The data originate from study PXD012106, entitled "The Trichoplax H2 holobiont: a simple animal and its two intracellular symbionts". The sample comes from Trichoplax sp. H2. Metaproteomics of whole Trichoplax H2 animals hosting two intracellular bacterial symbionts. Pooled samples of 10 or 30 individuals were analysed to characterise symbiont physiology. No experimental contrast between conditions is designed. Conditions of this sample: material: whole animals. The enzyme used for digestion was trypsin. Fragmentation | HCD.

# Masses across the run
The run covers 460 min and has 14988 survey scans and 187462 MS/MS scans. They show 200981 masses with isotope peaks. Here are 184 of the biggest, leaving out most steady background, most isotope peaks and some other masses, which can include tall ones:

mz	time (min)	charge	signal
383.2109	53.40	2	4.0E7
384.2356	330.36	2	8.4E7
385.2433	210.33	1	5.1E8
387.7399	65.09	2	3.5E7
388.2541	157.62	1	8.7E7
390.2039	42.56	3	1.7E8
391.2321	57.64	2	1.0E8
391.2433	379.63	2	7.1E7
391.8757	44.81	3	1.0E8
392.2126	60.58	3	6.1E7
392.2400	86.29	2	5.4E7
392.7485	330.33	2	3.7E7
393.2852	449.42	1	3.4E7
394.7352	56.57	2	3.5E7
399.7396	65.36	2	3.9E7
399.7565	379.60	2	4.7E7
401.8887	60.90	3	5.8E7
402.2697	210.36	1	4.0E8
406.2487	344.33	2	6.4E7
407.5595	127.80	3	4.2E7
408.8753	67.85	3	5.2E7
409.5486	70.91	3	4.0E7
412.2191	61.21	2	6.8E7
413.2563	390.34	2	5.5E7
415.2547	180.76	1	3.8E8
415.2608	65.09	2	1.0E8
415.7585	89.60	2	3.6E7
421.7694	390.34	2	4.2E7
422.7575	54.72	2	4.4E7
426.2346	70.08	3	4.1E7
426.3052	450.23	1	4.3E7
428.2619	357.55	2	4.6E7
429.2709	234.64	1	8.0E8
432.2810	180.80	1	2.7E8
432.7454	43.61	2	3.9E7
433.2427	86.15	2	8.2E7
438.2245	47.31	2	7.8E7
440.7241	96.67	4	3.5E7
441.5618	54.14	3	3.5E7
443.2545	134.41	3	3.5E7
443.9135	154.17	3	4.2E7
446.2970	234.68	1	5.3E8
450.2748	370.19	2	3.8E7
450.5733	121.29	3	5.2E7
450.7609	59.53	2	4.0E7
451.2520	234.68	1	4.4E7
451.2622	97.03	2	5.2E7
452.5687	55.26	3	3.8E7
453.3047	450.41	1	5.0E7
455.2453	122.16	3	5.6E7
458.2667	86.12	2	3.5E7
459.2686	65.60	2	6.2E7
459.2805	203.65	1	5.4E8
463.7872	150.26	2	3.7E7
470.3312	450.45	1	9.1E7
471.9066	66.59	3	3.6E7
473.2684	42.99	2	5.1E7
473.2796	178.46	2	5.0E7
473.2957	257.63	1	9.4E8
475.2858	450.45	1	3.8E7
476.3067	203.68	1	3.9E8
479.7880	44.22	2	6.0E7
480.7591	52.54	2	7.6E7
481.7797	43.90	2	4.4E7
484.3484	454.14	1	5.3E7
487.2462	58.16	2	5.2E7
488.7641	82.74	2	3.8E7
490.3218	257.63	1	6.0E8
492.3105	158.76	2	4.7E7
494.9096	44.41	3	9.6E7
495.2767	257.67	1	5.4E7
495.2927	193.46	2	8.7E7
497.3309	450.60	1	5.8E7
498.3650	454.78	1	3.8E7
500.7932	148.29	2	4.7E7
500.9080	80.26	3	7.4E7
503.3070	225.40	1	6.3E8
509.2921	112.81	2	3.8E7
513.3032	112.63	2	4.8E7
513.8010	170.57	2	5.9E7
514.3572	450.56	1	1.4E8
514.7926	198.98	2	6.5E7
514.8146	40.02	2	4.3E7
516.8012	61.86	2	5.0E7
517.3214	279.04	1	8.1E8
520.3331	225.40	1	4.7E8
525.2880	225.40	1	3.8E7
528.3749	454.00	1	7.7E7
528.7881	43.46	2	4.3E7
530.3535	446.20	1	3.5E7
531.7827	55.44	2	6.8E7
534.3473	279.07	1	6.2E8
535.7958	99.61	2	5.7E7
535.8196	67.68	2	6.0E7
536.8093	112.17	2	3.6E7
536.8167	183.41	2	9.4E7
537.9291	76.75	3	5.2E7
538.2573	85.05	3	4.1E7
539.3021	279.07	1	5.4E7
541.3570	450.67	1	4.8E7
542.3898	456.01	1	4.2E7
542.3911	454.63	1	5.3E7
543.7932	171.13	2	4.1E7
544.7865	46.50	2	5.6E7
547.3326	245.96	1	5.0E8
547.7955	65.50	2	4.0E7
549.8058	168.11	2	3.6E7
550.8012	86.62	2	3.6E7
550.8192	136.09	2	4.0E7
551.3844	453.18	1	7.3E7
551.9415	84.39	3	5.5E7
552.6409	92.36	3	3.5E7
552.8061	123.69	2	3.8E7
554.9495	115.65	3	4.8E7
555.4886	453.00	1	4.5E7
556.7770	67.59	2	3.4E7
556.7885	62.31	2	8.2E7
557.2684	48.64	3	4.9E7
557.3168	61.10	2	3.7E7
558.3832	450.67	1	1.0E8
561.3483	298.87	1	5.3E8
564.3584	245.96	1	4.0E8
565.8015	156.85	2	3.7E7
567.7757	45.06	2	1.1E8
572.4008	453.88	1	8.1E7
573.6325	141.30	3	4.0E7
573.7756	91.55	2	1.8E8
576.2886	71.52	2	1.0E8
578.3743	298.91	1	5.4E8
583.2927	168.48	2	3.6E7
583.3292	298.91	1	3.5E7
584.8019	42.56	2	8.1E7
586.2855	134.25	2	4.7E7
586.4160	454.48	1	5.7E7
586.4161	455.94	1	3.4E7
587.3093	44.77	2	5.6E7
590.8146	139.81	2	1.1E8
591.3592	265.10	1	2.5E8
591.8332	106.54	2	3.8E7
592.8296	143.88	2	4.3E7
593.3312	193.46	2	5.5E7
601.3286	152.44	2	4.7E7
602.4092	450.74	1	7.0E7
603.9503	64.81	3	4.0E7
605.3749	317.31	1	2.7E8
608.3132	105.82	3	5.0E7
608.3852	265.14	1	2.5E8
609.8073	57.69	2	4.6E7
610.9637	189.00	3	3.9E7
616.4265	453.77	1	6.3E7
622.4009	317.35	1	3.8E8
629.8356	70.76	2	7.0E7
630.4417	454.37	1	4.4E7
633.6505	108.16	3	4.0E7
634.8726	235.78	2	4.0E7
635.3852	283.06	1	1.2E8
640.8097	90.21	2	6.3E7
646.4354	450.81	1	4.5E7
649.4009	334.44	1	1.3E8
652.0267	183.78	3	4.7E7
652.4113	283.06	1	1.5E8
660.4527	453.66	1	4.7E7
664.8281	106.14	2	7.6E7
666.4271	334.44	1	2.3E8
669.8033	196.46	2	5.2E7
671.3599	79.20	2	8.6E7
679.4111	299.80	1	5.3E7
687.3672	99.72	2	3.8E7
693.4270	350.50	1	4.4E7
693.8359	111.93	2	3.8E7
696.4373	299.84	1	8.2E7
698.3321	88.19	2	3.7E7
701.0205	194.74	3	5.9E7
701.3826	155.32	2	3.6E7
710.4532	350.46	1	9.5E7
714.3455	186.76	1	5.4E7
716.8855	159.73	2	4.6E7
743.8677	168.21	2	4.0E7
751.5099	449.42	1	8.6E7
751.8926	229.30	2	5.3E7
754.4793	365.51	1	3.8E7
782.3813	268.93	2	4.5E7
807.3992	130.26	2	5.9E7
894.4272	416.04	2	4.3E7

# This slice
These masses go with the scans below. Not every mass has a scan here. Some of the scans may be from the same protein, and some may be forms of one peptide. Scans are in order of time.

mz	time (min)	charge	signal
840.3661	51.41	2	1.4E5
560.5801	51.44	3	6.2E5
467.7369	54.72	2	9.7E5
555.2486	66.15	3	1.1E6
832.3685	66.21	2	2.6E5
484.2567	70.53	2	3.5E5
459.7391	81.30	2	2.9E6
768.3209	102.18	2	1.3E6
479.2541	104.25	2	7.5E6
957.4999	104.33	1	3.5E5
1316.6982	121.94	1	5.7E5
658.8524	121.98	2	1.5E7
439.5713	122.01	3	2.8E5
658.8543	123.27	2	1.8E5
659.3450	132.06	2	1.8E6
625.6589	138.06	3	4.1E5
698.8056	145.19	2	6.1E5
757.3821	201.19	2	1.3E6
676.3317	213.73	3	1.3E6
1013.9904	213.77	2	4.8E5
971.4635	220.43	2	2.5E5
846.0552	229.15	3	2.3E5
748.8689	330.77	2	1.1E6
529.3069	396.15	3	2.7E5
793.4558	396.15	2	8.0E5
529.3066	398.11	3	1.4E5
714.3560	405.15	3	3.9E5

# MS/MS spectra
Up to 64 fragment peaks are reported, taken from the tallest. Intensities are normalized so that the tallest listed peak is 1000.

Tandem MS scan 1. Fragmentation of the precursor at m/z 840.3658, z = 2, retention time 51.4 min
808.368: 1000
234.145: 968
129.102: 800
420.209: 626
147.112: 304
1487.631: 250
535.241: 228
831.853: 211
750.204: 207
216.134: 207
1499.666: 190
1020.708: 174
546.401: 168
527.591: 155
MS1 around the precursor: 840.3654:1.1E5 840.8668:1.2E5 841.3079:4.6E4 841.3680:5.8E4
Possible identities: {"KSM(+15.99)SAYC(+57.02)TSIDGESK": "90%"}
From: Calcium-transporting ATPase (TRIADDRAFT_28963, B3S4L8, Trichoplax adhaerens)
Labelled peaks: y1-H2O 129.10, y1 147.11, b2 216.13, y2 234.15, y4 420.21, y5 535.24, precursor-CH4SO 2+ 808.37, precursor-NH3 2+ 831.85, y14-CH4SO 1487.63

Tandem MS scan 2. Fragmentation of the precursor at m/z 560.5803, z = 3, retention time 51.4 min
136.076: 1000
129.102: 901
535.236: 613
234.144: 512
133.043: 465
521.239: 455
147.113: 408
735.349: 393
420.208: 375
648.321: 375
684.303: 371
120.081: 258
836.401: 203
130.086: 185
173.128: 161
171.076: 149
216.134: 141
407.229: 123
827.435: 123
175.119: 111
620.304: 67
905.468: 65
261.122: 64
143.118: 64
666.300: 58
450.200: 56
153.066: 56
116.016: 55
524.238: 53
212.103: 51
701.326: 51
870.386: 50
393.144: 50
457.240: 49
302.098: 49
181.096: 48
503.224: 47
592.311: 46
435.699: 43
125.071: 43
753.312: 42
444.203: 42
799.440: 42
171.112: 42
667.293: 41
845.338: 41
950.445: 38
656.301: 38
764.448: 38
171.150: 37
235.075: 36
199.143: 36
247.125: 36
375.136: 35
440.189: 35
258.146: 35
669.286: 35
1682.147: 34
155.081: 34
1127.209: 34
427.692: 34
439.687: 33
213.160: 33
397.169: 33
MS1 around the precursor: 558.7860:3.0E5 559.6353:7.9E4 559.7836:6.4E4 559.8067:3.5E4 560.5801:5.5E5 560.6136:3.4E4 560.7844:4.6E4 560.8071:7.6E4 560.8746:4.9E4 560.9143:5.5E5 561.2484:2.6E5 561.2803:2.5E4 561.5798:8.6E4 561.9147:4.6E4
Same neutral mass as scan 1, in a different charge state and at about the same time. Recurring here: scan 1's b2, y1, y2, y4 and y5.
Possible identities: {"KSM(+15.99)SAYC(+57.02)TSIDGESK": "99%"}
From: Calcium-transporting ATPase (TRIADDRAFT_28963, B3S4L8, Trichoplax adhaerens)
Labelled peaks: y1-H2O 129.10, y1-NH3 130.09, imm. C(cam) 133.04, imm. Y 136.08, y1 147.11, b2 216.13, y2 234.14, int SM(+15.99) 235.08, b5 2+ 261.12, int DGE 302.10, int SM(+15.99)SA 393.14, y4 420.21, b4 450.20, b5-CH4SO 457.24, b5-H2O 503.22, b5 521.24, y5 535.24, b6-CH4SO 620.30, y6 648.32, b6 684.30, y7 735.35, y8 836.40

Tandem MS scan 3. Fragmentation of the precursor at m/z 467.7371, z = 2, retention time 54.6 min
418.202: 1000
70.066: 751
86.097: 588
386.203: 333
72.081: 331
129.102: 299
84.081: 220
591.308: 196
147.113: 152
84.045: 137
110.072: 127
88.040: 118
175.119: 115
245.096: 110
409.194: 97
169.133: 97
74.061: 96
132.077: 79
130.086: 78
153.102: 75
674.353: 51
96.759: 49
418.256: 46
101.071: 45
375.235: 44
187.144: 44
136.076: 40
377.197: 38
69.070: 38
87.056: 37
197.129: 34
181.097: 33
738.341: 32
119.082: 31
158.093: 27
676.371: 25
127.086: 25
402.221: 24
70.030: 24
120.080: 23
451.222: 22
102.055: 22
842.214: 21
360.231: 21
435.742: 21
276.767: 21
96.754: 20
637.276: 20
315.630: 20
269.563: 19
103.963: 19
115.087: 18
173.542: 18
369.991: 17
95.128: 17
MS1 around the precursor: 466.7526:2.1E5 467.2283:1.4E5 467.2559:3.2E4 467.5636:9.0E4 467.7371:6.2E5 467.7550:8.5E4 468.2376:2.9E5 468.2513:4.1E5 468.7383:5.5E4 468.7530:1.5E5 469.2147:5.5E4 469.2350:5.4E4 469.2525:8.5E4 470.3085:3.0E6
Possible identities: {"VPM(+15.99)TDSIR": "95%"}
From: Calcium-transporting ATPase (TRIADDRAFT_28963, B3S4L8, Trichoplax adhaerens)
Labelled peaks: imm. P 70.07, imm. V 72.08, imm. T 74.06, imm. L/I 86.10, imm. D 88.04, y1-NH3 158.09, a2 169.13, y1 175.12, b2 197.13, int PM(+15.99) 245.10, y3 375.24, y7-CH4SO 2+ 386.20, y7-H2O 2+ 409.19, y7 2+ 418.20, y5 591.31, y6 738.34

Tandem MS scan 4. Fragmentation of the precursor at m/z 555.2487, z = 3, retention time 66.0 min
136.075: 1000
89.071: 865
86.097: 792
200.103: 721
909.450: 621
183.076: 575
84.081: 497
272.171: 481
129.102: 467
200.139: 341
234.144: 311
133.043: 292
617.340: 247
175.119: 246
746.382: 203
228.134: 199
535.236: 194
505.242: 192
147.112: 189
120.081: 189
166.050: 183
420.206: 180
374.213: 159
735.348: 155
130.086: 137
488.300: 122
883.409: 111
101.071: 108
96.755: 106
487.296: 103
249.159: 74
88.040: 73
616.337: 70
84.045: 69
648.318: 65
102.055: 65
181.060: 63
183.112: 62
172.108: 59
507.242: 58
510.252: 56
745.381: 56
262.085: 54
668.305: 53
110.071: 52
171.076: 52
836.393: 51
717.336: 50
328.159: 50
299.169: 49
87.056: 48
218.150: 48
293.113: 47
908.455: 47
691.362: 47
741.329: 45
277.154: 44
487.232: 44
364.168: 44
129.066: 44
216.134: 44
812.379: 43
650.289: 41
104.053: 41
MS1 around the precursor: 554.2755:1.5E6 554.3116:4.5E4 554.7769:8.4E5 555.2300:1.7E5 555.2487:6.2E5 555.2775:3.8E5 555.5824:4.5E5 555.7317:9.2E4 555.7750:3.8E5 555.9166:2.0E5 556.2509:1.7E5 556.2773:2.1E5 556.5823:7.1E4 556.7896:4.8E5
Against scan 1, the neutral mass is about 15.99 Da lighter. Shared peaks include that scan's b2, y1, y2, y4 and y5.
Possible identities: {"KSMSAYC(+57.02)TSIDGESK": "99%"}
From: Calcium-transporting ATPase (TRIADDRAFT_28963, B3S4L8, Trichoplax adhaerens)
Labelled peaks: imm. E-H2O 84.05, imm. K-NH3 84.08, imm. L/I 86.10, imm. D 88.04, imm. E 102.06, imm. M 104.05, y1-H2O 129.10, y1-NH3 130.09, imm. C(cam) 133.04, imm. Y 136.08, y1 147.11, b2 216.13, y2 234.14, y4 420.21, b5-H2O 487.23, b5 505.24, y5 535.24, y6 648.32, b6-H2O 650.29, b6 668.31, y7-H2O 717.34, y7 735.35, y8 836.39
Probably mixed in: AQYEEIAQR (2+), giving y1 175.12, b2 200.10, y3 374.21, y4 487.30, y5 616.34, y6 745.38

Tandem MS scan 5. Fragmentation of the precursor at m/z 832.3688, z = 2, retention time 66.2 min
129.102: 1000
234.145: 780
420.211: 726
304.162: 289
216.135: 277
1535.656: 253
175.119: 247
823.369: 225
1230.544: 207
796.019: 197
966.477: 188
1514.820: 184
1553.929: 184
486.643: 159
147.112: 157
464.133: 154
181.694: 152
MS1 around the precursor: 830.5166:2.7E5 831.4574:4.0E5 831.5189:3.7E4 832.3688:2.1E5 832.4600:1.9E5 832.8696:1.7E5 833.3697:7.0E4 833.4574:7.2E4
Same neutral mass as scan 4, at another charge and at about the same time. Shared peaks include scan 4's b2, y1, y2 and y4.
Possible identities: {"KSMSAYC(+57.02)TSIDGESK": "90%"}
From: Calcium-transporting ATPase (TRIADDRAFT_28963, B3S4L8, Trichoplax adhaerens)
Labelled peaks: y1-H2O 129.10, y1 147.11, b2 216.14, y2 234.15, y4 420.21, precursor-H2O 2+ 823.37, y11 1230.54, y14 1535.66

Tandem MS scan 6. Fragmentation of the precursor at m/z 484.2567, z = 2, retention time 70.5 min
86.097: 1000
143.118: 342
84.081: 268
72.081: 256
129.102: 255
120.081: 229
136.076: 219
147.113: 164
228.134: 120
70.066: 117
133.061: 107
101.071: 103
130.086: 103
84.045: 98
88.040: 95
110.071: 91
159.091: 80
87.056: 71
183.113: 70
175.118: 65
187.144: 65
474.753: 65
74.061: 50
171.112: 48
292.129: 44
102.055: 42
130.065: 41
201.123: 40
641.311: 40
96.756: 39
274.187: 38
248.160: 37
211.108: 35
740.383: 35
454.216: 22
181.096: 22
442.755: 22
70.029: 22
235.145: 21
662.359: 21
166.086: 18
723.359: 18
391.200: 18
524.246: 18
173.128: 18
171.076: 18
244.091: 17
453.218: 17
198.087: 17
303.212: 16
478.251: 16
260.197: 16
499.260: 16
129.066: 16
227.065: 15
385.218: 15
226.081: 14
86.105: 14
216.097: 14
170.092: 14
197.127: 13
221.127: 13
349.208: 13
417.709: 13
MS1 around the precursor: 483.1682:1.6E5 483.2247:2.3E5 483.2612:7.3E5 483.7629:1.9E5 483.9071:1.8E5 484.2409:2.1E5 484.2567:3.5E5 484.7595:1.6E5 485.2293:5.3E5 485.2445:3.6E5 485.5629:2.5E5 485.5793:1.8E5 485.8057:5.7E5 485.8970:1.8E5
Possible identities: {"LNVYETTK": "99%"}
From: Calcium-transporting ATPase (TRIADDRAFT_28963, B3S4L8, Trichoplax adhaerens)
Labelled peaks: imm. V 72.08, imm. T 74.06, imm. E-H2O 84.05, imm. K-NH3 84.08, imm. L/I 86.10, imm. N 87.06, imm. E 102.06, y1-H2O 129.10, y1-NH3 130.09, imm. Y 136.08, y1 147.11, b2-NH3 211.11, b2 228.13, y2 248.16, y3 349.21, y4 478.25, y5 641.31, y6-NH3 723.36, y6 740.38

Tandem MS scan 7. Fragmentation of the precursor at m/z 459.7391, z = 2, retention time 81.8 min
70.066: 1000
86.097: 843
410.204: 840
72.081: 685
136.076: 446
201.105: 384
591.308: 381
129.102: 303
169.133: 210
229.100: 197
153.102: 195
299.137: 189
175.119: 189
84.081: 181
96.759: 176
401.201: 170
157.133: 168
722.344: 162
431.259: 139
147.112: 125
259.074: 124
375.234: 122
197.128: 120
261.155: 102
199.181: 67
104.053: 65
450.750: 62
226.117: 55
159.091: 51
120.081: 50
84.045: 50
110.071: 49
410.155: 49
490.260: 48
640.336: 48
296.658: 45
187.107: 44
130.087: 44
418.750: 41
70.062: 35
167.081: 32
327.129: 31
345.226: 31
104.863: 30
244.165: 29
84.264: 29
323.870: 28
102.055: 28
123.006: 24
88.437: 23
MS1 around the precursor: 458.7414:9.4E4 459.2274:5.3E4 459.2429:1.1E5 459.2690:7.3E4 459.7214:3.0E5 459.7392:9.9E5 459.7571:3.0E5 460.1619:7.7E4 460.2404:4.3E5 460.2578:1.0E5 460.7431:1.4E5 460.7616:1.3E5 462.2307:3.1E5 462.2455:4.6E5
Relative to scan 3, the neutral mass is about 16.00 Da lighter. The peaks in common include that scan's b2, y1, y3 and y5. Shifted by that mass, divided by the ion's charge: that scan's y6 to 722.34, y7 2+ to 410.20.
Possible identities: {"VPMTDSIR": "99%"}
From: Calcium-transporting ATPase (TRIADDRAFT_28963, B3S4L8, Trichoplax adhaerens)
Labelled peaks: imm. P 70.07, imm. V 72.08, imm. L/I 86.10, imm. M 104.05, a2 169.13, y1 175.12, b2 197.13, int PM-CO 201.11, int PM 229.10, y3 375.23, y7-H2O 2+ 401.20, y7 2+ 410.20, y4 490.26, y5 591.31, y6 722.34

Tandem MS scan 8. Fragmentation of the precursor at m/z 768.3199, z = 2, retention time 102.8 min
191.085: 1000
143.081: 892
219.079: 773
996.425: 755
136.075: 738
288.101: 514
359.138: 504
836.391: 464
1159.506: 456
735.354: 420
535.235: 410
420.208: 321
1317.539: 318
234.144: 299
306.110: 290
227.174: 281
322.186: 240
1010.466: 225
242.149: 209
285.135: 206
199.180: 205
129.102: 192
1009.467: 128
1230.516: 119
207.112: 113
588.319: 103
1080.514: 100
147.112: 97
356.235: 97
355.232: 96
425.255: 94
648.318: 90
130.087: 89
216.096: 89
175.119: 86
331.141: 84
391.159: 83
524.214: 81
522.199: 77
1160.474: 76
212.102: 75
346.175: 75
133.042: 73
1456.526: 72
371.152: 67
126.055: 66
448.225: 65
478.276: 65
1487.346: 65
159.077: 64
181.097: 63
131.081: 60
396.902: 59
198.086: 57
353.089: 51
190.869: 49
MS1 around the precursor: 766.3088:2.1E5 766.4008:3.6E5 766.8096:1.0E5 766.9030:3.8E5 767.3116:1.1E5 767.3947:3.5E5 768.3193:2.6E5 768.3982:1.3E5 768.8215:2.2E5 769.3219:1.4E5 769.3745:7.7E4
Against scan 5, this peptide measures about 128.10 Da lighter. The peaks in common include that scan's y1, y2 and y4.
Possible identities: {"SMSAYC(+57.02)TSIDGESK": "99%"}
From: Calcium-transporting ATPase (TRIADDRAFT_28963, B3S4L8, Trichoplax adhaerens)
Labelled peaks: y1-H2O 129.10, y1-NH3 130.09, int SA-CO 131.08, imm. C(cam) 133.04, imm. Y 136.08, y1 147.11, int SA 159.08, a2 191.09, b2 219.08, y2 234.14, b3-H2O 288.10, b3 306.11, b4-H2O 359.14, y4 420.21, b5-H2O 522.20, y5 535.24, y6 648.32, y7 735.35, y8 836.39, y9 996.43, y11 1230.52

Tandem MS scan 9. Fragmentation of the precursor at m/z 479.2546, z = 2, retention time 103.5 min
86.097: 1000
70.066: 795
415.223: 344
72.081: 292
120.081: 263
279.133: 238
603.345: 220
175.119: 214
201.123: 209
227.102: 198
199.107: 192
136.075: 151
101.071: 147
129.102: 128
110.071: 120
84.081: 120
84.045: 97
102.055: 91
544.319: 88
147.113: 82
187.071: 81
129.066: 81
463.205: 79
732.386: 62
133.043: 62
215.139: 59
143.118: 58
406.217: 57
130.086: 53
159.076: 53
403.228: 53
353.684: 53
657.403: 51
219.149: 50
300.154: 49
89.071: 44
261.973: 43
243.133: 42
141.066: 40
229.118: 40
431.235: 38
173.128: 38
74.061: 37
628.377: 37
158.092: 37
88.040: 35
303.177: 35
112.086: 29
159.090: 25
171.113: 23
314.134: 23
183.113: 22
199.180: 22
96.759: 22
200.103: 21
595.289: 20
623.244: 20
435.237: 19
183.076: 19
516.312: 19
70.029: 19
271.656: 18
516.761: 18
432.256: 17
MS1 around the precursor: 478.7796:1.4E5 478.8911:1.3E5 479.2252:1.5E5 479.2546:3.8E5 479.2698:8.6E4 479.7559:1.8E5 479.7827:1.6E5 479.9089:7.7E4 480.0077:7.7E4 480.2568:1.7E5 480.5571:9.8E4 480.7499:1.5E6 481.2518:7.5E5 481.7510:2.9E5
Possible identities: {"GAPESILDR": "99%"}
From: Calcium-transporting ATPase (TRIADDRAFT_28963, B3S4L8, Trichoplax adhaerens)
Labelled peaks: imm. P 70.07, imm. E-H2O 84.05, imm. L/I 86.10, imm. D 88.04, a2 101.07, imm. E 102.06, imm. R-NH3 112.09, b2 129.07, y1-NH3 158.09, int SI-CO 173.13, y1 175.12, int SI-H2O 183.11, int PE-CO 199.11, int SI 201.12, int PE 227.10, int LD 229.12, int PES 314.13, y3 403.23, y7-H2O 2+ 406.22, y7 2+ 415.22, y4 516.31, y5 603.35, y6 732.39

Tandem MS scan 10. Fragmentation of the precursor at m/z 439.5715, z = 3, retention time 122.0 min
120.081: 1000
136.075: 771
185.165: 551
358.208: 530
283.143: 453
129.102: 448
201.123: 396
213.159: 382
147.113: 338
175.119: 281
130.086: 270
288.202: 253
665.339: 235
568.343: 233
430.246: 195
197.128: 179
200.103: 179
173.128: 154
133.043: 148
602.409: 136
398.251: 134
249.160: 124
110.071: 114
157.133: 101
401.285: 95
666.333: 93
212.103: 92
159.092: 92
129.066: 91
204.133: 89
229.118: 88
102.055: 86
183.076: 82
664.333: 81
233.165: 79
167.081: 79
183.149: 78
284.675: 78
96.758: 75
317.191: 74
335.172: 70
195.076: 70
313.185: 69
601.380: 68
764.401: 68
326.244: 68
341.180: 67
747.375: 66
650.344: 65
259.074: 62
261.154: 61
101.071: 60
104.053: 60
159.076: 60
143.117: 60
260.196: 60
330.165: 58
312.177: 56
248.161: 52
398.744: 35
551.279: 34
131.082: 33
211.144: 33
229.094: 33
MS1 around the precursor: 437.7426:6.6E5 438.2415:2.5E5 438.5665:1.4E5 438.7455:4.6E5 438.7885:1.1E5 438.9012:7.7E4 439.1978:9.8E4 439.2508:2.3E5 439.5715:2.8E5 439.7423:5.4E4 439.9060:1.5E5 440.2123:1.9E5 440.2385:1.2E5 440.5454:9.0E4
Possible identities: {"AQLASVC(+57.02)NNVIK": "90%"}
From: Calcium-transporting ATPase (TRIADDRAFT_28963, B3S4L8, Trichoplax adhaerens)
Labelled peaks: imm. Q 101.07, y1-H2O 129.10, y1-NH3 130.09, imm. C(cam) 133.04, y1 147.11, b2-NH3 183.08, b2 200.10, y2 260.20, b3 313.19, y6 747.38

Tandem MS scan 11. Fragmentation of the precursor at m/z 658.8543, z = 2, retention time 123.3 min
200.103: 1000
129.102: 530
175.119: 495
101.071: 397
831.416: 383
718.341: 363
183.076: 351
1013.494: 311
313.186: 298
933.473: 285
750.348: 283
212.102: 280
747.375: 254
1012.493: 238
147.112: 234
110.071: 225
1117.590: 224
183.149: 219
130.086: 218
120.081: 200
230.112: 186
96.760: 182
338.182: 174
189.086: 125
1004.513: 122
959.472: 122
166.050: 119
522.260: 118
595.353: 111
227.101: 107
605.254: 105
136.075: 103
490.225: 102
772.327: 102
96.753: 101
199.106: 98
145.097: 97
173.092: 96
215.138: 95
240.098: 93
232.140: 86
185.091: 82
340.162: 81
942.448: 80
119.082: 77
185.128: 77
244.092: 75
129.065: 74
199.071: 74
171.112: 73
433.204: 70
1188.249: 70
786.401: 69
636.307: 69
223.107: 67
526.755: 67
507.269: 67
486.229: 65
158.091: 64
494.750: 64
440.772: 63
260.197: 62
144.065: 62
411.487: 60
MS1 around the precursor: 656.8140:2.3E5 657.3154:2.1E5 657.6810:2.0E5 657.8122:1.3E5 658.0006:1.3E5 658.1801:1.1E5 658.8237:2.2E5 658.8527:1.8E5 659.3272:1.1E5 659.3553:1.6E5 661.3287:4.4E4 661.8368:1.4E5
The same neutral mass as scan 10, at another charge. Shared peaks include that scan's b2, b3, y1, y2 and y6.
Possible identities: {"AQLASVC(+57.02)NNVIK": "99%"}
From: Calcium-transporting ATPase (TRIADDRAFT_28963, B3S4L8, Trichoplax adhaerens)
Labelled peaks: imm. Q 101.07, y1-H2O 129.10, y1-NH3 130.09, y1 147.11, b2-NH3 183.08, b2 200.10, y2 260.20, b3 313.19, y6 747.38, y8 933.47, y9 1004.51, y10 1117.59

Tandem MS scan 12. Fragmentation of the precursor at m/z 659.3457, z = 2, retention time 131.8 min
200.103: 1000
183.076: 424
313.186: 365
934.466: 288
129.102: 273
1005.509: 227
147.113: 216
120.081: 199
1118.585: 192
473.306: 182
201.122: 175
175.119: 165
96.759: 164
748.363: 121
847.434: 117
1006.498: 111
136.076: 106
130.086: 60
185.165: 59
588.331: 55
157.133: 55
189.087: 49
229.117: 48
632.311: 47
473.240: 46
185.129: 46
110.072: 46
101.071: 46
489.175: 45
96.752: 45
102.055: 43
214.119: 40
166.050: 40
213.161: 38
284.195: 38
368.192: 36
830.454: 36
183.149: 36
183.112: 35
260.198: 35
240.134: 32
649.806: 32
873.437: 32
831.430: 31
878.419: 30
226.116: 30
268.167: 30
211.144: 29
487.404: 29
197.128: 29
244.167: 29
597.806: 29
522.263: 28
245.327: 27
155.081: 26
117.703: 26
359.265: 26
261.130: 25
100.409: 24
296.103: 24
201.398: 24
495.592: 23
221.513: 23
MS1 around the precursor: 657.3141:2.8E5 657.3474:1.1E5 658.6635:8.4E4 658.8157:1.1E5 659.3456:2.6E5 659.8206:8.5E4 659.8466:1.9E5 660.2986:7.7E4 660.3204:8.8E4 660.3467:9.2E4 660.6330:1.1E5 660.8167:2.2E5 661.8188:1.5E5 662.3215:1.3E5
Relative to scan 11, the neutral mass is about 0.98 Da heavier. The peaks in common include scan 11's b2, b3, y1 and y2. Moved by the same mass: that scan's y6 to 748.36, y8 to 934.47, y9 to 1005.51, y10 to 1118.59.
Possible identities: {"AQLASVC(+57.02)N(+0.98)NVIK": "95%"}
From: Calcium-transporting ATPase (TRIADDRAFT_28963, B3S4L8, Trichoplax adhaerens)
Labelled peaks: imm. Q 101.07, y1-H2O 129.10, y1-NH3 130.09, y1 147.11, int LA-CO 157.13, b2-NH3 183.08, int LA 185.13, int VI-CO 185.17, b2 200.10, int VI 213.16, int NV 214.12, y2 260.20, b3 313.19, y3 359.27, y4 473.31, int VC(+57.02)N(+0.98)N 489.18, y5 588.33, y6 748.36, y7 847.43, y8 934.47, y9 1005.51, y10 1118.59

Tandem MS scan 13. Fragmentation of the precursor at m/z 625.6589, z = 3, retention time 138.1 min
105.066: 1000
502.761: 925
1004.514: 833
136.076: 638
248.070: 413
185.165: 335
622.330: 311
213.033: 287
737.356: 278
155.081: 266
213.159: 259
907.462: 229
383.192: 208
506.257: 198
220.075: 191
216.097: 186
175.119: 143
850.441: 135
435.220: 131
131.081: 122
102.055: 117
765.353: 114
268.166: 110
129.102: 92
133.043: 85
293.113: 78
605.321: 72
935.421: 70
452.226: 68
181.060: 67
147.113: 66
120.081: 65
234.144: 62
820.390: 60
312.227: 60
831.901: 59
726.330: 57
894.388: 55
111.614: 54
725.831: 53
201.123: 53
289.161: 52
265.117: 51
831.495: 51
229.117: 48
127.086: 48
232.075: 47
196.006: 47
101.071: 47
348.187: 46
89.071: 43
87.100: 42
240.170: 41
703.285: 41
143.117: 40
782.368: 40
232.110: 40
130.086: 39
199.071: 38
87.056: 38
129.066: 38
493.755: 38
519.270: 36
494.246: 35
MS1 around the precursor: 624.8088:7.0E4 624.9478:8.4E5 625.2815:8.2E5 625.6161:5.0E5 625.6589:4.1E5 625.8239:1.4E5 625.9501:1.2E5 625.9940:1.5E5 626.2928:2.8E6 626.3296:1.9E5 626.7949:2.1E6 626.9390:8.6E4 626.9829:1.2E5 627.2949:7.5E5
Possible identities: {"VIVITGDNKDTAEAIC(+57.02)R": "90%"}
From: Calcium-transporting ATPase (TRIADDRAFT_28963, B3S4L8, Trichoplax adhaerens)
Labelled peaks: imm. N 87.06, imm. E 102.06, imm. C(cam) 133.04, y1 175.12, a2 185.17, b2 213.16, b3 312.23, y4 519.27, b12-H2O 2+ 605.32, y13 2+ 725.83, y13 2+ M+1 726.33, y14 2+ 782.37, y7 820.39, y15 2+ 831.90, y8 935.42
Probably mixed in: SC(+57.02)PGLDGLYNR (2+), giving b2 248.07, y2 289.16, y3 452.23, y5 622.33, y6 737.36, y7 850.44, y8 907.46, y9 1004.51

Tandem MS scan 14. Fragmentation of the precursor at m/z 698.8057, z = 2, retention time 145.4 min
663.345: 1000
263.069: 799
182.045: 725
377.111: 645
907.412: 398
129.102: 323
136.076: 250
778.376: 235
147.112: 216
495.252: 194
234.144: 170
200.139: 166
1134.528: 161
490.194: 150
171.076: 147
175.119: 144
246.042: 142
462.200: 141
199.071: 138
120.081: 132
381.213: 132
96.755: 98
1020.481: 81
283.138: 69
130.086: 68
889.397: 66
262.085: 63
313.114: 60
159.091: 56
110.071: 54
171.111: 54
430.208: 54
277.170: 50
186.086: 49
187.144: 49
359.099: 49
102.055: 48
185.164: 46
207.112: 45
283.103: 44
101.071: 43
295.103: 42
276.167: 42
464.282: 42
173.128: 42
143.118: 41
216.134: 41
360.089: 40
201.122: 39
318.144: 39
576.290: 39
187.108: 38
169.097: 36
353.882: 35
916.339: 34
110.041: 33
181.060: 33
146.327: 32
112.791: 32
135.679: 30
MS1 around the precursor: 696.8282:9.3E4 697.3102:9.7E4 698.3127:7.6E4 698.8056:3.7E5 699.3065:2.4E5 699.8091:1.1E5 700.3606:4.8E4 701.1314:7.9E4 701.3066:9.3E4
Possible identities: {"DM(+15.99)NLEDPANFSK": "99%"}
From: Calcium-transporting ATPase (TRIADDRAFT_28963, B3S4L8, Trichoplax adhaerens)
Labelled peaks: imm. E 102.06, imm. F 120.08, y1-H2O 129.10, y1-NH3 130.09, y1 147.11, int PA 169.10, int AN 186.09, b2-CH4SO 199.07, y2-H2O 216.13, y2 234.14, int M(+15.99)N 262.09, b2 263.07, int PAN 283.14, b3-CH4SO 313.11, b3-H2O 359.10, b3-NH3 360.09, b3 377.11, y3 381.21, int PANF 430.21, a4 462.20, b4 490.19, y4 495.25, y6 663.35, y7 778.38, y8-H2O 889.40, y8 907.41, y10 1134.53

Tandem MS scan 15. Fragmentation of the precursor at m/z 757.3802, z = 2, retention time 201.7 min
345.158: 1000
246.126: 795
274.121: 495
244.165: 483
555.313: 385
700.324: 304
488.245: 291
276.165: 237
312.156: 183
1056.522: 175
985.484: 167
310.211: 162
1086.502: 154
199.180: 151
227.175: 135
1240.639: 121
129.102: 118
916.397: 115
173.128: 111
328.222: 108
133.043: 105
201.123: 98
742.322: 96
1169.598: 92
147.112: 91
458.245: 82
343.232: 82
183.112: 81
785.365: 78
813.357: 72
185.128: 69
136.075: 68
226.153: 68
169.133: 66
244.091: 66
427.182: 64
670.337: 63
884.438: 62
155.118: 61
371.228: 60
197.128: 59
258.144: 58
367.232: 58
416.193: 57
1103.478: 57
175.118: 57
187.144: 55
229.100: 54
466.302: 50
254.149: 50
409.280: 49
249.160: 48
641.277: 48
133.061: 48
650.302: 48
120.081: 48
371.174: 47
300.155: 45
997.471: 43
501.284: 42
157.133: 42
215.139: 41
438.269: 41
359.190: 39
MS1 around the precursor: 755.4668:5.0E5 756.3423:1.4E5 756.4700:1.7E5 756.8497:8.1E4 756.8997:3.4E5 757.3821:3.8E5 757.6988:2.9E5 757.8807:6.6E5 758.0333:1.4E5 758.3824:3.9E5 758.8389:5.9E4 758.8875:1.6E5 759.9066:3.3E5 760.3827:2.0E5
Possible identities: {"C(+57.02)LALATVDDPVDPK": "99%"}
From: Calcium-transporting ATPase (TRIADDRAFT_28963, B3S4L8, Trichoplax adhaerens)
Labelled peaks: y1-H2O 129.10, a1 133.04, y1 147.11, int LA-CO 157.13, int PV-CO 169.13, int TV-CO 173.13, int TV-H2O 183.11, int LA 185.13, int PV 197.13, int TV 201.12, y2-H2O 226.15, y2 244.17, a2 246.13, b2 274.12, int DPV 312.16, b3 345.16, y3 359.19, int VDDP 427.18, b4 458.25, y5 555.31, y6 670.34, y7 785.37, y8 884.44, y9 985.48, y11 1169.60, y12 1240.64

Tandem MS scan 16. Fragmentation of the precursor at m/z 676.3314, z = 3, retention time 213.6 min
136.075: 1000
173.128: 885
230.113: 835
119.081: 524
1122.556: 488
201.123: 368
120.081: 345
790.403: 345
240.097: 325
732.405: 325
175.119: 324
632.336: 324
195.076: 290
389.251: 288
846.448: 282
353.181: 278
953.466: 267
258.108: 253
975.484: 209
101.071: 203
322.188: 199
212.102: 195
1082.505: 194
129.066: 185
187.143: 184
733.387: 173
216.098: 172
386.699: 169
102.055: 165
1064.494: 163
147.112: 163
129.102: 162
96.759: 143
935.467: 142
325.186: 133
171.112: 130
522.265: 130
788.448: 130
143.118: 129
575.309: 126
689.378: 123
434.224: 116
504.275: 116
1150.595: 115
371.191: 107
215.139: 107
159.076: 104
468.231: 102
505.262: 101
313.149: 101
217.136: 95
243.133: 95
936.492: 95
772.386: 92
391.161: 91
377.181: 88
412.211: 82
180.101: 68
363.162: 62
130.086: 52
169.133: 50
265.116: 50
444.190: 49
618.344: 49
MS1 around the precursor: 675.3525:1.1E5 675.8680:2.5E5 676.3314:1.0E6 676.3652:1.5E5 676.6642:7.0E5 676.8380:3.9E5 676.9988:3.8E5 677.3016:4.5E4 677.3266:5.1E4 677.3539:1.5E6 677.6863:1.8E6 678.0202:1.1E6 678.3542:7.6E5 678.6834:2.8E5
Possible identities: {"EQIMTQTIEYGTGADTLR": "99%"}
From: Calcium-transporting ATPase (TRIADDRAFT_28963, B3S4L8, Trichoplax adhaerens)
Labelled peaks: imm. Q 101.07, a1 102.06, int GA 129.07, imm. Y 136.08, int GT 159.08, y1 175.12, int TI-CO 187.14, int TI 215.14, int GTG 216.10, a2 230.11, b2-H2O 240.10, int IE 243.13, b2 258.11, b3-H2O 353.18, b3 371.19, y8-H2O 2+ 386.70, y3 389.25, y9-H2O 2+ 468.23, y4 504.28, y5 575.31, y6 632.34, y7 733.39, y8-H2O 772.39, y8 790.40, y9 953.47, y10-H2O 1064.49, y10 1082.51
Probably mixed in: TVTNFVALATGEK (2+), giving y1 147.11, b2 201.12, y4 434.22, y5 505.26, y6 618.34, y7 689.38, y8 788.45

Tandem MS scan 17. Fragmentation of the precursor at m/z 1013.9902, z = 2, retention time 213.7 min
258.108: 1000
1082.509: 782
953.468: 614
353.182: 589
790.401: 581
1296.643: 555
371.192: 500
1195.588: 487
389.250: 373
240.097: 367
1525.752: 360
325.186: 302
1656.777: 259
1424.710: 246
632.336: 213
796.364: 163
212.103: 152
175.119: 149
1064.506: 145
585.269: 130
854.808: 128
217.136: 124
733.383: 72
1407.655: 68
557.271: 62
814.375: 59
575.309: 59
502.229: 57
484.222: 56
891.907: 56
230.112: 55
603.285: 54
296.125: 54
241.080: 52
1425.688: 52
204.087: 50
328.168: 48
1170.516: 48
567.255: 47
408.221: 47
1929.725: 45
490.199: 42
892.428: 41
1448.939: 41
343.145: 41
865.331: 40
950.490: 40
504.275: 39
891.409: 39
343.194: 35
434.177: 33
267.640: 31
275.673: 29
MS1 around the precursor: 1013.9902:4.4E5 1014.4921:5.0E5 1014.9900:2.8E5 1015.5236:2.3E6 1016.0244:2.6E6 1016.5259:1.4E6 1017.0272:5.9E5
The same neutral mass as scan 16, at another charge and at about the same time. Recurring here: scan 16's y3, y4, y5, y6, y7, y8, y9 and y10.
Possible identities: {"EQIMTQTIEYGTGADTLR": "99%"}
From: Calcium-transporting ATPase (TRIADDRAFT_28963, B3S4L8, Trichoplax adhaerens)
Labelled peaks: y1 175.12, a2 230.11, b2-H2O 240.10, b2-NH3 241.08, b2 258.11, a3 343.19, b3-H2O 353.18, b3 371.19, y3 389.25, b4-H2O 484.22, b4 502.23, y4 504.28, y5 575.31, b5-H2O 585.27, b5 603.29, y6 632.34, y7 733.38, y8 790.40, b7-H2O 814.38, y9 953.47, y10-H2O 1064.51, y10 1082.51, y11 1195.59, y12 1296.64, y13-NH3 1407.66, y13 1424.71, y14 1525.75, y15 1656.78

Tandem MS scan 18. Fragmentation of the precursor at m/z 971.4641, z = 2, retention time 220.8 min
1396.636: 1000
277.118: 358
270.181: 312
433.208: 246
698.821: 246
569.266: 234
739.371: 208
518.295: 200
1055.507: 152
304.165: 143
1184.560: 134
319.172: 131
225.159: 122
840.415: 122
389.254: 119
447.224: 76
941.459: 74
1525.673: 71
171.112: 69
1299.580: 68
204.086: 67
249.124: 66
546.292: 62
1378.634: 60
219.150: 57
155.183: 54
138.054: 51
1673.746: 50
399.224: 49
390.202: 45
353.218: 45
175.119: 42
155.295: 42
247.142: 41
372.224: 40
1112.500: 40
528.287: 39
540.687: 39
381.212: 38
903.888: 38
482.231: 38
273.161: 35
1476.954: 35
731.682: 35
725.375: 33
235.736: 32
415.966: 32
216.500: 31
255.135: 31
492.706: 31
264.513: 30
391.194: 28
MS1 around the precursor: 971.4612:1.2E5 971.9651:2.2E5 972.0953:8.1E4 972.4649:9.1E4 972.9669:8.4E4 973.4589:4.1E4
Possible identities: {"IGVFEPDENTTGRLSYSG": "98%"}
From: Calcium-transporting ATPase (TRIADDRAFT_28963, B3S4L8, Trichoplax adhaerens)
Labelled peaks: b2 171.11, int VF-CO 219.15, int VF 247.14, int FE-CO 249.12, b3 270.18, int FE 277.12, int GVF 304.17, int GVFE 433.21, a5 518.30, b5-H2O 528.29, b5 546.29, y13 2+ 698.82, y7 739.37, y8 840.42, y9 941.46, y10 1055.51, y11 1184.56, y12 1299.58, y13-H2O 1378.63, y13 1396.64, y14 1525.67

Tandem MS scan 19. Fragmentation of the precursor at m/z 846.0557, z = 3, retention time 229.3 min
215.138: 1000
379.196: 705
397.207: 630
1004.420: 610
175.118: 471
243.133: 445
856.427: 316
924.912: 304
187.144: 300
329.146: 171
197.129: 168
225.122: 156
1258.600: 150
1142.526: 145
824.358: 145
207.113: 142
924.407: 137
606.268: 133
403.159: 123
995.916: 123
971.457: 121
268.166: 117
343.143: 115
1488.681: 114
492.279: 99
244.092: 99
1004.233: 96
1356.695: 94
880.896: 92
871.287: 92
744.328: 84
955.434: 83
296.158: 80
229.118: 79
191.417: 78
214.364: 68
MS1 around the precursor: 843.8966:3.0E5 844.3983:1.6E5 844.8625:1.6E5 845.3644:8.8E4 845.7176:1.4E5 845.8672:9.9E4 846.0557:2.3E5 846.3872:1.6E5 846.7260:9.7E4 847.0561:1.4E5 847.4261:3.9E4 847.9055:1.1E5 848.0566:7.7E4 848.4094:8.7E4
Possible identities: {"ELATIC(+57.02)SLC(+57.02)NDSSLDYNEFKR selected as M+1": "99%"}
From: Calcium-transporting ATPase (TRIADDRAFT_28963, B3S4L8, Trichoplax adhaerens)
Labelled peaks: y1 175.12, a2 215.14, b2-H2O 225.12, int LD 229.12, b2 243.13, int NE 244.09, b3-H2O 296.16, b4-H2O 397.21, y12 2+ 744.33, y13 2+ 824.36, y6 856.43, y14 2+ 880.90, y15 2+ 924.41, y15 2+ M+1 924.91, y7 971.46, y16-NH3 2+ 995.92, y16 2+ 1004.42, y10 1258.60

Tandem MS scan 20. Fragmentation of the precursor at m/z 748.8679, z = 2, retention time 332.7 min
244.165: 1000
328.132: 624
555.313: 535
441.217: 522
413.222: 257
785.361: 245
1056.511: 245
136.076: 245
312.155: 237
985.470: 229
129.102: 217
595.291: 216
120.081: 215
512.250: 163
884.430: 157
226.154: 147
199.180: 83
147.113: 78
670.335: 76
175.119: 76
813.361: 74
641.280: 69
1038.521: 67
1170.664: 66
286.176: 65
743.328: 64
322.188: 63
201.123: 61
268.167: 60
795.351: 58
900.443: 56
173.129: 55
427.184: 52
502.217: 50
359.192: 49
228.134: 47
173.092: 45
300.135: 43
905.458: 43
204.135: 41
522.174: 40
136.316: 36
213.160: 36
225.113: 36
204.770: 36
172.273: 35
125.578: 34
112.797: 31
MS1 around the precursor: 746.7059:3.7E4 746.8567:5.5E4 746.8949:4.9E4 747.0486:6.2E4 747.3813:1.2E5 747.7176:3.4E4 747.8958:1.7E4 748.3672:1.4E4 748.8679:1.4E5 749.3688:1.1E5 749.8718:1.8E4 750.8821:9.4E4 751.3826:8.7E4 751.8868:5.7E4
Against scan 15, this peptide measures about 17.02 Da lighter. The peaks in common include that scan's y1, y2, y3, y5, y6, y7, y8 and y9. Moved by the same mass: that scan's b3 to 328.13, b4 to 441.22.
Possible identities: {"C(+39.99)LALATVDDPVDPK": "70%", "another sequence or form": "30%"}
From: Calcium-transporting ATPase (TRIADDRAFT_28963, B3S4L8, Trichoplax adhaerens), if the peptide is right
Labelled peaks: y1-H2O 129.10, y1 147.11, int AT 173.09, int TV-CO 173.13, int TV 201.12, y2-H2O 226.15, y2 244.17, int LAT 286.18, a3 300.14, int DPV 312.16, b3 328.13, y3 359.19, a4 413.22, int VDDP 427.18, b4 441.22, b5 512.25, y5 555.31, b6-H2O 595.29, y6 670.34, y7 785.36, y8 884.43, y9 985.47, y10-H2O 1038.52, y10 1056.51

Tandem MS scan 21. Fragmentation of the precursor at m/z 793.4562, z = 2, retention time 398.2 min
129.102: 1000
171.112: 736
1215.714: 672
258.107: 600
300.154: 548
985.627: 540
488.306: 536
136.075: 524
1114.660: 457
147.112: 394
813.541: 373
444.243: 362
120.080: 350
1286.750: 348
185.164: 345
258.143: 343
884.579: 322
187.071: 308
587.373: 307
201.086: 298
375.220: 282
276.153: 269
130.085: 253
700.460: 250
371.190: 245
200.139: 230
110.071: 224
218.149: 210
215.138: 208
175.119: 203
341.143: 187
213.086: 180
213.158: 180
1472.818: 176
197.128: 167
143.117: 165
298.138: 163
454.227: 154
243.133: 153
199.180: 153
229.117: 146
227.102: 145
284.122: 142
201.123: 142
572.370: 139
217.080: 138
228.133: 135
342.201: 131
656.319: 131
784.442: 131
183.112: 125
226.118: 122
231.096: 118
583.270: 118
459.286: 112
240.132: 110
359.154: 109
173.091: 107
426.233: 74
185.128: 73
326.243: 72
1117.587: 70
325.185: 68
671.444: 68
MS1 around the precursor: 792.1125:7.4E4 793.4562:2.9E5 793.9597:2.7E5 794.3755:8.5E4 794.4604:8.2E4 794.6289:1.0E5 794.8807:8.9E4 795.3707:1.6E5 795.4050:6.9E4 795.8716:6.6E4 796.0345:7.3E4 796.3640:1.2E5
Possible identities: {"IGEATETALLVLVEK": "99%"}
From: Calcium-transporting ATPase (TRIADDRAFT_28963, B3S4L8, Trichoplax adhaerens)
Labelled peaks: y1-H2O 129.10, y1-NH3 130.09, a2 143.12, y1 147.11, b2 171.11, int AT 173.09, int AL 185.13, int LV-CO 185.16, int GE 187.07, int EA 201.09, int VE-CO 201.12, int TE-H2O 213.09, int LV 213.16, int VE 229.12, int TE 231.10, int GEA 258.11, y2-H2O 258.14, y2 276.15, b3 300.15, int LLV 326.24, int LVE 342.20, int GEAT 359.15, b4 371.19, y3 375.22, b5-H2O 454.23, y4 488.31, b6-H2O 583.27, y5 587.37, y6 700.46, precursor-H2O 2+ 784.44, y7 813.54, y8 884.58, y9 985.63, y10 1114.66, y11 1215.71, y12 1286.75, y14 1472.82

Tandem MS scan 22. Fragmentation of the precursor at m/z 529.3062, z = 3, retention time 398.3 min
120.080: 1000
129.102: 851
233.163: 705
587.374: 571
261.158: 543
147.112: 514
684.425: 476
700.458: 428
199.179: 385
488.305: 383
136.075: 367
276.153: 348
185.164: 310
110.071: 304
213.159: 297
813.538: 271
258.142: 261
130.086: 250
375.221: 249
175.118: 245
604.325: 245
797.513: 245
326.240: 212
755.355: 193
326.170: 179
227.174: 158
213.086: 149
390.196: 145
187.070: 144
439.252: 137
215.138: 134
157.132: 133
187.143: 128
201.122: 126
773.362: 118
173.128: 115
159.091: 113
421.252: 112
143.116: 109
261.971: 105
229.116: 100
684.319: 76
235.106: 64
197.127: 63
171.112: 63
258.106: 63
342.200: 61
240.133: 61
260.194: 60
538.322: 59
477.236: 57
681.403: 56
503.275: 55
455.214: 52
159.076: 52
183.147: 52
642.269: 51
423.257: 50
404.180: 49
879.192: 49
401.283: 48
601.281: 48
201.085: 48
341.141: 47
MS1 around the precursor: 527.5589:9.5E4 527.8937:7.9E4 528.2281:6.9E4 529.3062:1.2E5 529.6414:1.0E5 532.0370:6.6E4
The same neutral mass as scan 21, in a different charge state and at about the same time. Shared peaks include that scan's b2, y1, y2, y3, y4, y5, y6 and y7.
Possible identities: {"IGEATETALLVLVEK": "99%"}
From: Calcium-transporting ATPase (TRIADDRAFT_28963, B3S4L8, Trichoplax adhaerens)
Labelled peaks: y1-H2O 129.10, y1-NH3 130.09, a2 143.12, y1 147.11, b2 171.11, int GEA 258.11, y2-H2O 258.14, y2 276.15, int LLV 326.24, int LVE 342.20, y3 375.22, y4 488.31, y5 587.37, b6 601.28, b7-H2O 684.32, y6 700.46, b8-H2O 755.36, b8 773.36, y7 813.54

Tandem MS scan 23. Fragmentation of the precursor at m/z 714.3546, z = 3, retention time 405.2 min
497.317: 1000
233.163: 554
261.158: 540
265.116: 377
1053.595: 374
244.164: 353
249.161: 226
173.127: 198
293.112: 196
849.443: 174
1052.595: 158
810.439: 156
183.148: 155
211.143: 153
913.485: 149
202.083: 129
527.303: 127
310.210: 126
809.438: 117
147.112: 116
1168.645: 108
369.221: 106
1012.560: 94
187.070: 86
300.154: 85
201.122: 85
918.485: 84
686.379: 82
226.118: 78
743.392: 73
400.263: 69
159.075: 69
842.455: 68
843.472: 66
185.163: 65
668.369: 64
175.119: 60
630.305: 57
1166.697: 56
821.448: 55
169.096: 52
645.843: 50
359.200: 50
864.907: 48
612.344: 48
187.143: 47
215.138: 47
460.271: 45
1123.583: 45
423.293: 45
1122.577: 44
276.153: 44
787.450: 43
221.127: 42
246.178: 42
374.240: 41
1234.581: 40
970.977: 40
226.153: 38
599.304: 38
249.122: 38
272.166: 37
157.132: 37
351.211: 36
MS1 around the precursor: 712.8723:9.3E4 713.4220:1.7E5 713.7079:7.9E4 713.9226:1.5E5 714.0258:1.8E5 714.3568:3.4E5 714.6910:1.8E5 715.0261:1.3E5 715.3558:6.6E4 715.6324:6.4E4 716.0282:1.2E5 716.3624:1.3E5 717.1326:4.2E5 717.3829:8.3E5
Possible identities: {"YESNMTFVGVVGMLDPPRK selected as M+1": "60%", "YESN(+0.98)MTFVGVVGMLDPPRK": "30%"}
A deamidated peptide is hard to tell from a heavier isotope of the unmodified one.
From: Calcium-transporting ATPase (TRIADDRAFT_28963, B3S4L8, Trichoplax adhaerens)
Labelled peaks (first sequence): y1 147.11, y4 2+ 249.16, a2 265.12, b2 293.11, int PPR 351.21, y3 400.26, y4 497.32, y5 612.34, y8 913.49, y9 1012.56, y11 1168.65

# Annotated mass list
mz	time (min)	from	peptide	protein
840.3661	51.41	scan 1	KSM(+15.99)SAYC(+57.02)TSIDGESK	Calcium-transporting ATPase (B3S4L8)
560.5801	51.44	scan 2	KSM(+15.99)SAYC(+57.02)TSIDGESK	Calcium-transporting ATPase (B3S4L8)
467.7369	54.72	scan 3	VPM(+15.99)TDSIR	Calcium-transporting ATPase (B3S4L8)
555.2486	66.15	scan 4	KSMSAYC(+57.02)TSIDGESK	Calcium-transporting ATPase (B3S4L8)
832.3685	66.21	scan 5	KSMSAYC(+57.02)TSIDGESK	Calcium-transporting ATPase (B3S4L8)
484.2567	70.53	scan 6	LNVYETTK	Calcium-transporting ATPase (B3S4L8)
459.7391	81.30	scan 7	VPMTDSIR	Calcium-transporting ATPase (B3S4L8)
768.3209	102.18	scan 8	SMSAYC(+57.02)TSIDGESK	Calcium-transporting ATPase (B3S4L8)
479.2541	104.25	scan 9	GAPESILDR	Calcium-transporting ATPase (B3S4L8)
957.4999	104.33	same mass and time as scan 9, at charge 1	GAPESILDR	Calcium-transporting ATPase (B3S4L8)
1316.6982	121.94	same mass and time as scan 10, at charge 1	AQLASVC(+57.02)NNVIK	Calcium-transporting ATPase (B3S4L8)
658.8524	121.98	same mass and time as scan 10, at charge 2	AQLASVC(+57.02)NNVIK	Calcium-transporting ATPase (B3S4L8)
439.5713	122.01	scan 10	AQLASVC(+57.02)NNVIK	Calcium-transporting ATPase (B3S4L8)
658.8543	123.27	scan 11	AQLASVC(+57.02)NNVIK	Calcium-transporting ATPase (B3S4L8)
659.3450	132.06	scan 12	AQLASVC(+57.02)N(+0.98)NVIK	Calcium-transporting ATPase (B3S4L8)
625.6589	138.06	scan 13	VIVITGDNKDTAEAIC(+57.02)R	Calcium-transporting ATPase (B3S4L8)
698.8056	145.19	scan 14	DM(+15.99)NLEDPANFSK	Calcium-transporting ATPase (B3S4L8)
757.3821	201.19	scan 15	C(+57.02)LALATVDDPVDPK	Calcium-transporting ATPase (B3S4L8)
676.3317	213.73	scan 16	EQIMTQTIEYGTGADTLR	Calcium-transporting ATPase (B3S4L8)
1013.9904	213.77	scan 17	EQIMTQTIEYGTGADTLR	Calcium-transporting ATPase (B3S4L8)
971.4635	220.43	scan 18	IGVFEPDENTTGRLSYSG	Calcium-transporting ATPase (B3S4L8)
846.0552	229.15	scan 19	ELATIC(+57.02)SLC(+57.02)NDSSLDYNEFKR selected as M+1	Calcium-transporting ATPase (B3S4L8)
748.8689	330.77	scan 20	C(+39.99)LALATVDDPVDPK (uncertain)	Calcium-transporting ATPase (B3S4L8), if the peptide is right
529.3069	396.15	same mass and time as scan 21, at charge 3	IGEATETALLVLVEK	Calcium-transporting ATPase (B3S4L8)
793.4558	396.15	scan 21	IGEATETALLVLVEK	Calcium-transporting ATPase (B3S4L8)
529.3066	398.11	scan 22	IGEATETALLVLVEK	Calcium-transporting ATPase (B3S4L8)
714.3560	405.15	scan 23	YESNMTFVGVVGMLDPPRK selected as M+1 (uncertain)	Calcium-transporting ATPase (B3S4L8)

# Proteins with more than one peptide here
- Scans 1, 2, 3, 4, 5, 6, 7, 8, 9, 10, 11, 12, 13, 14, 15, 16, 17, 18, 19, 21, 22 and 23: 14 peptides of Calcium-transporting ATPase (TRIADDRAFT_28963, B3S4L8, Trichoplax adhaerens). These scans cover residues 413-433, 438-460, 466-477, 493-507, 520-528, 540-610, 626-642 and 644-661 of its 994 residues. Scan 20 may belong here too.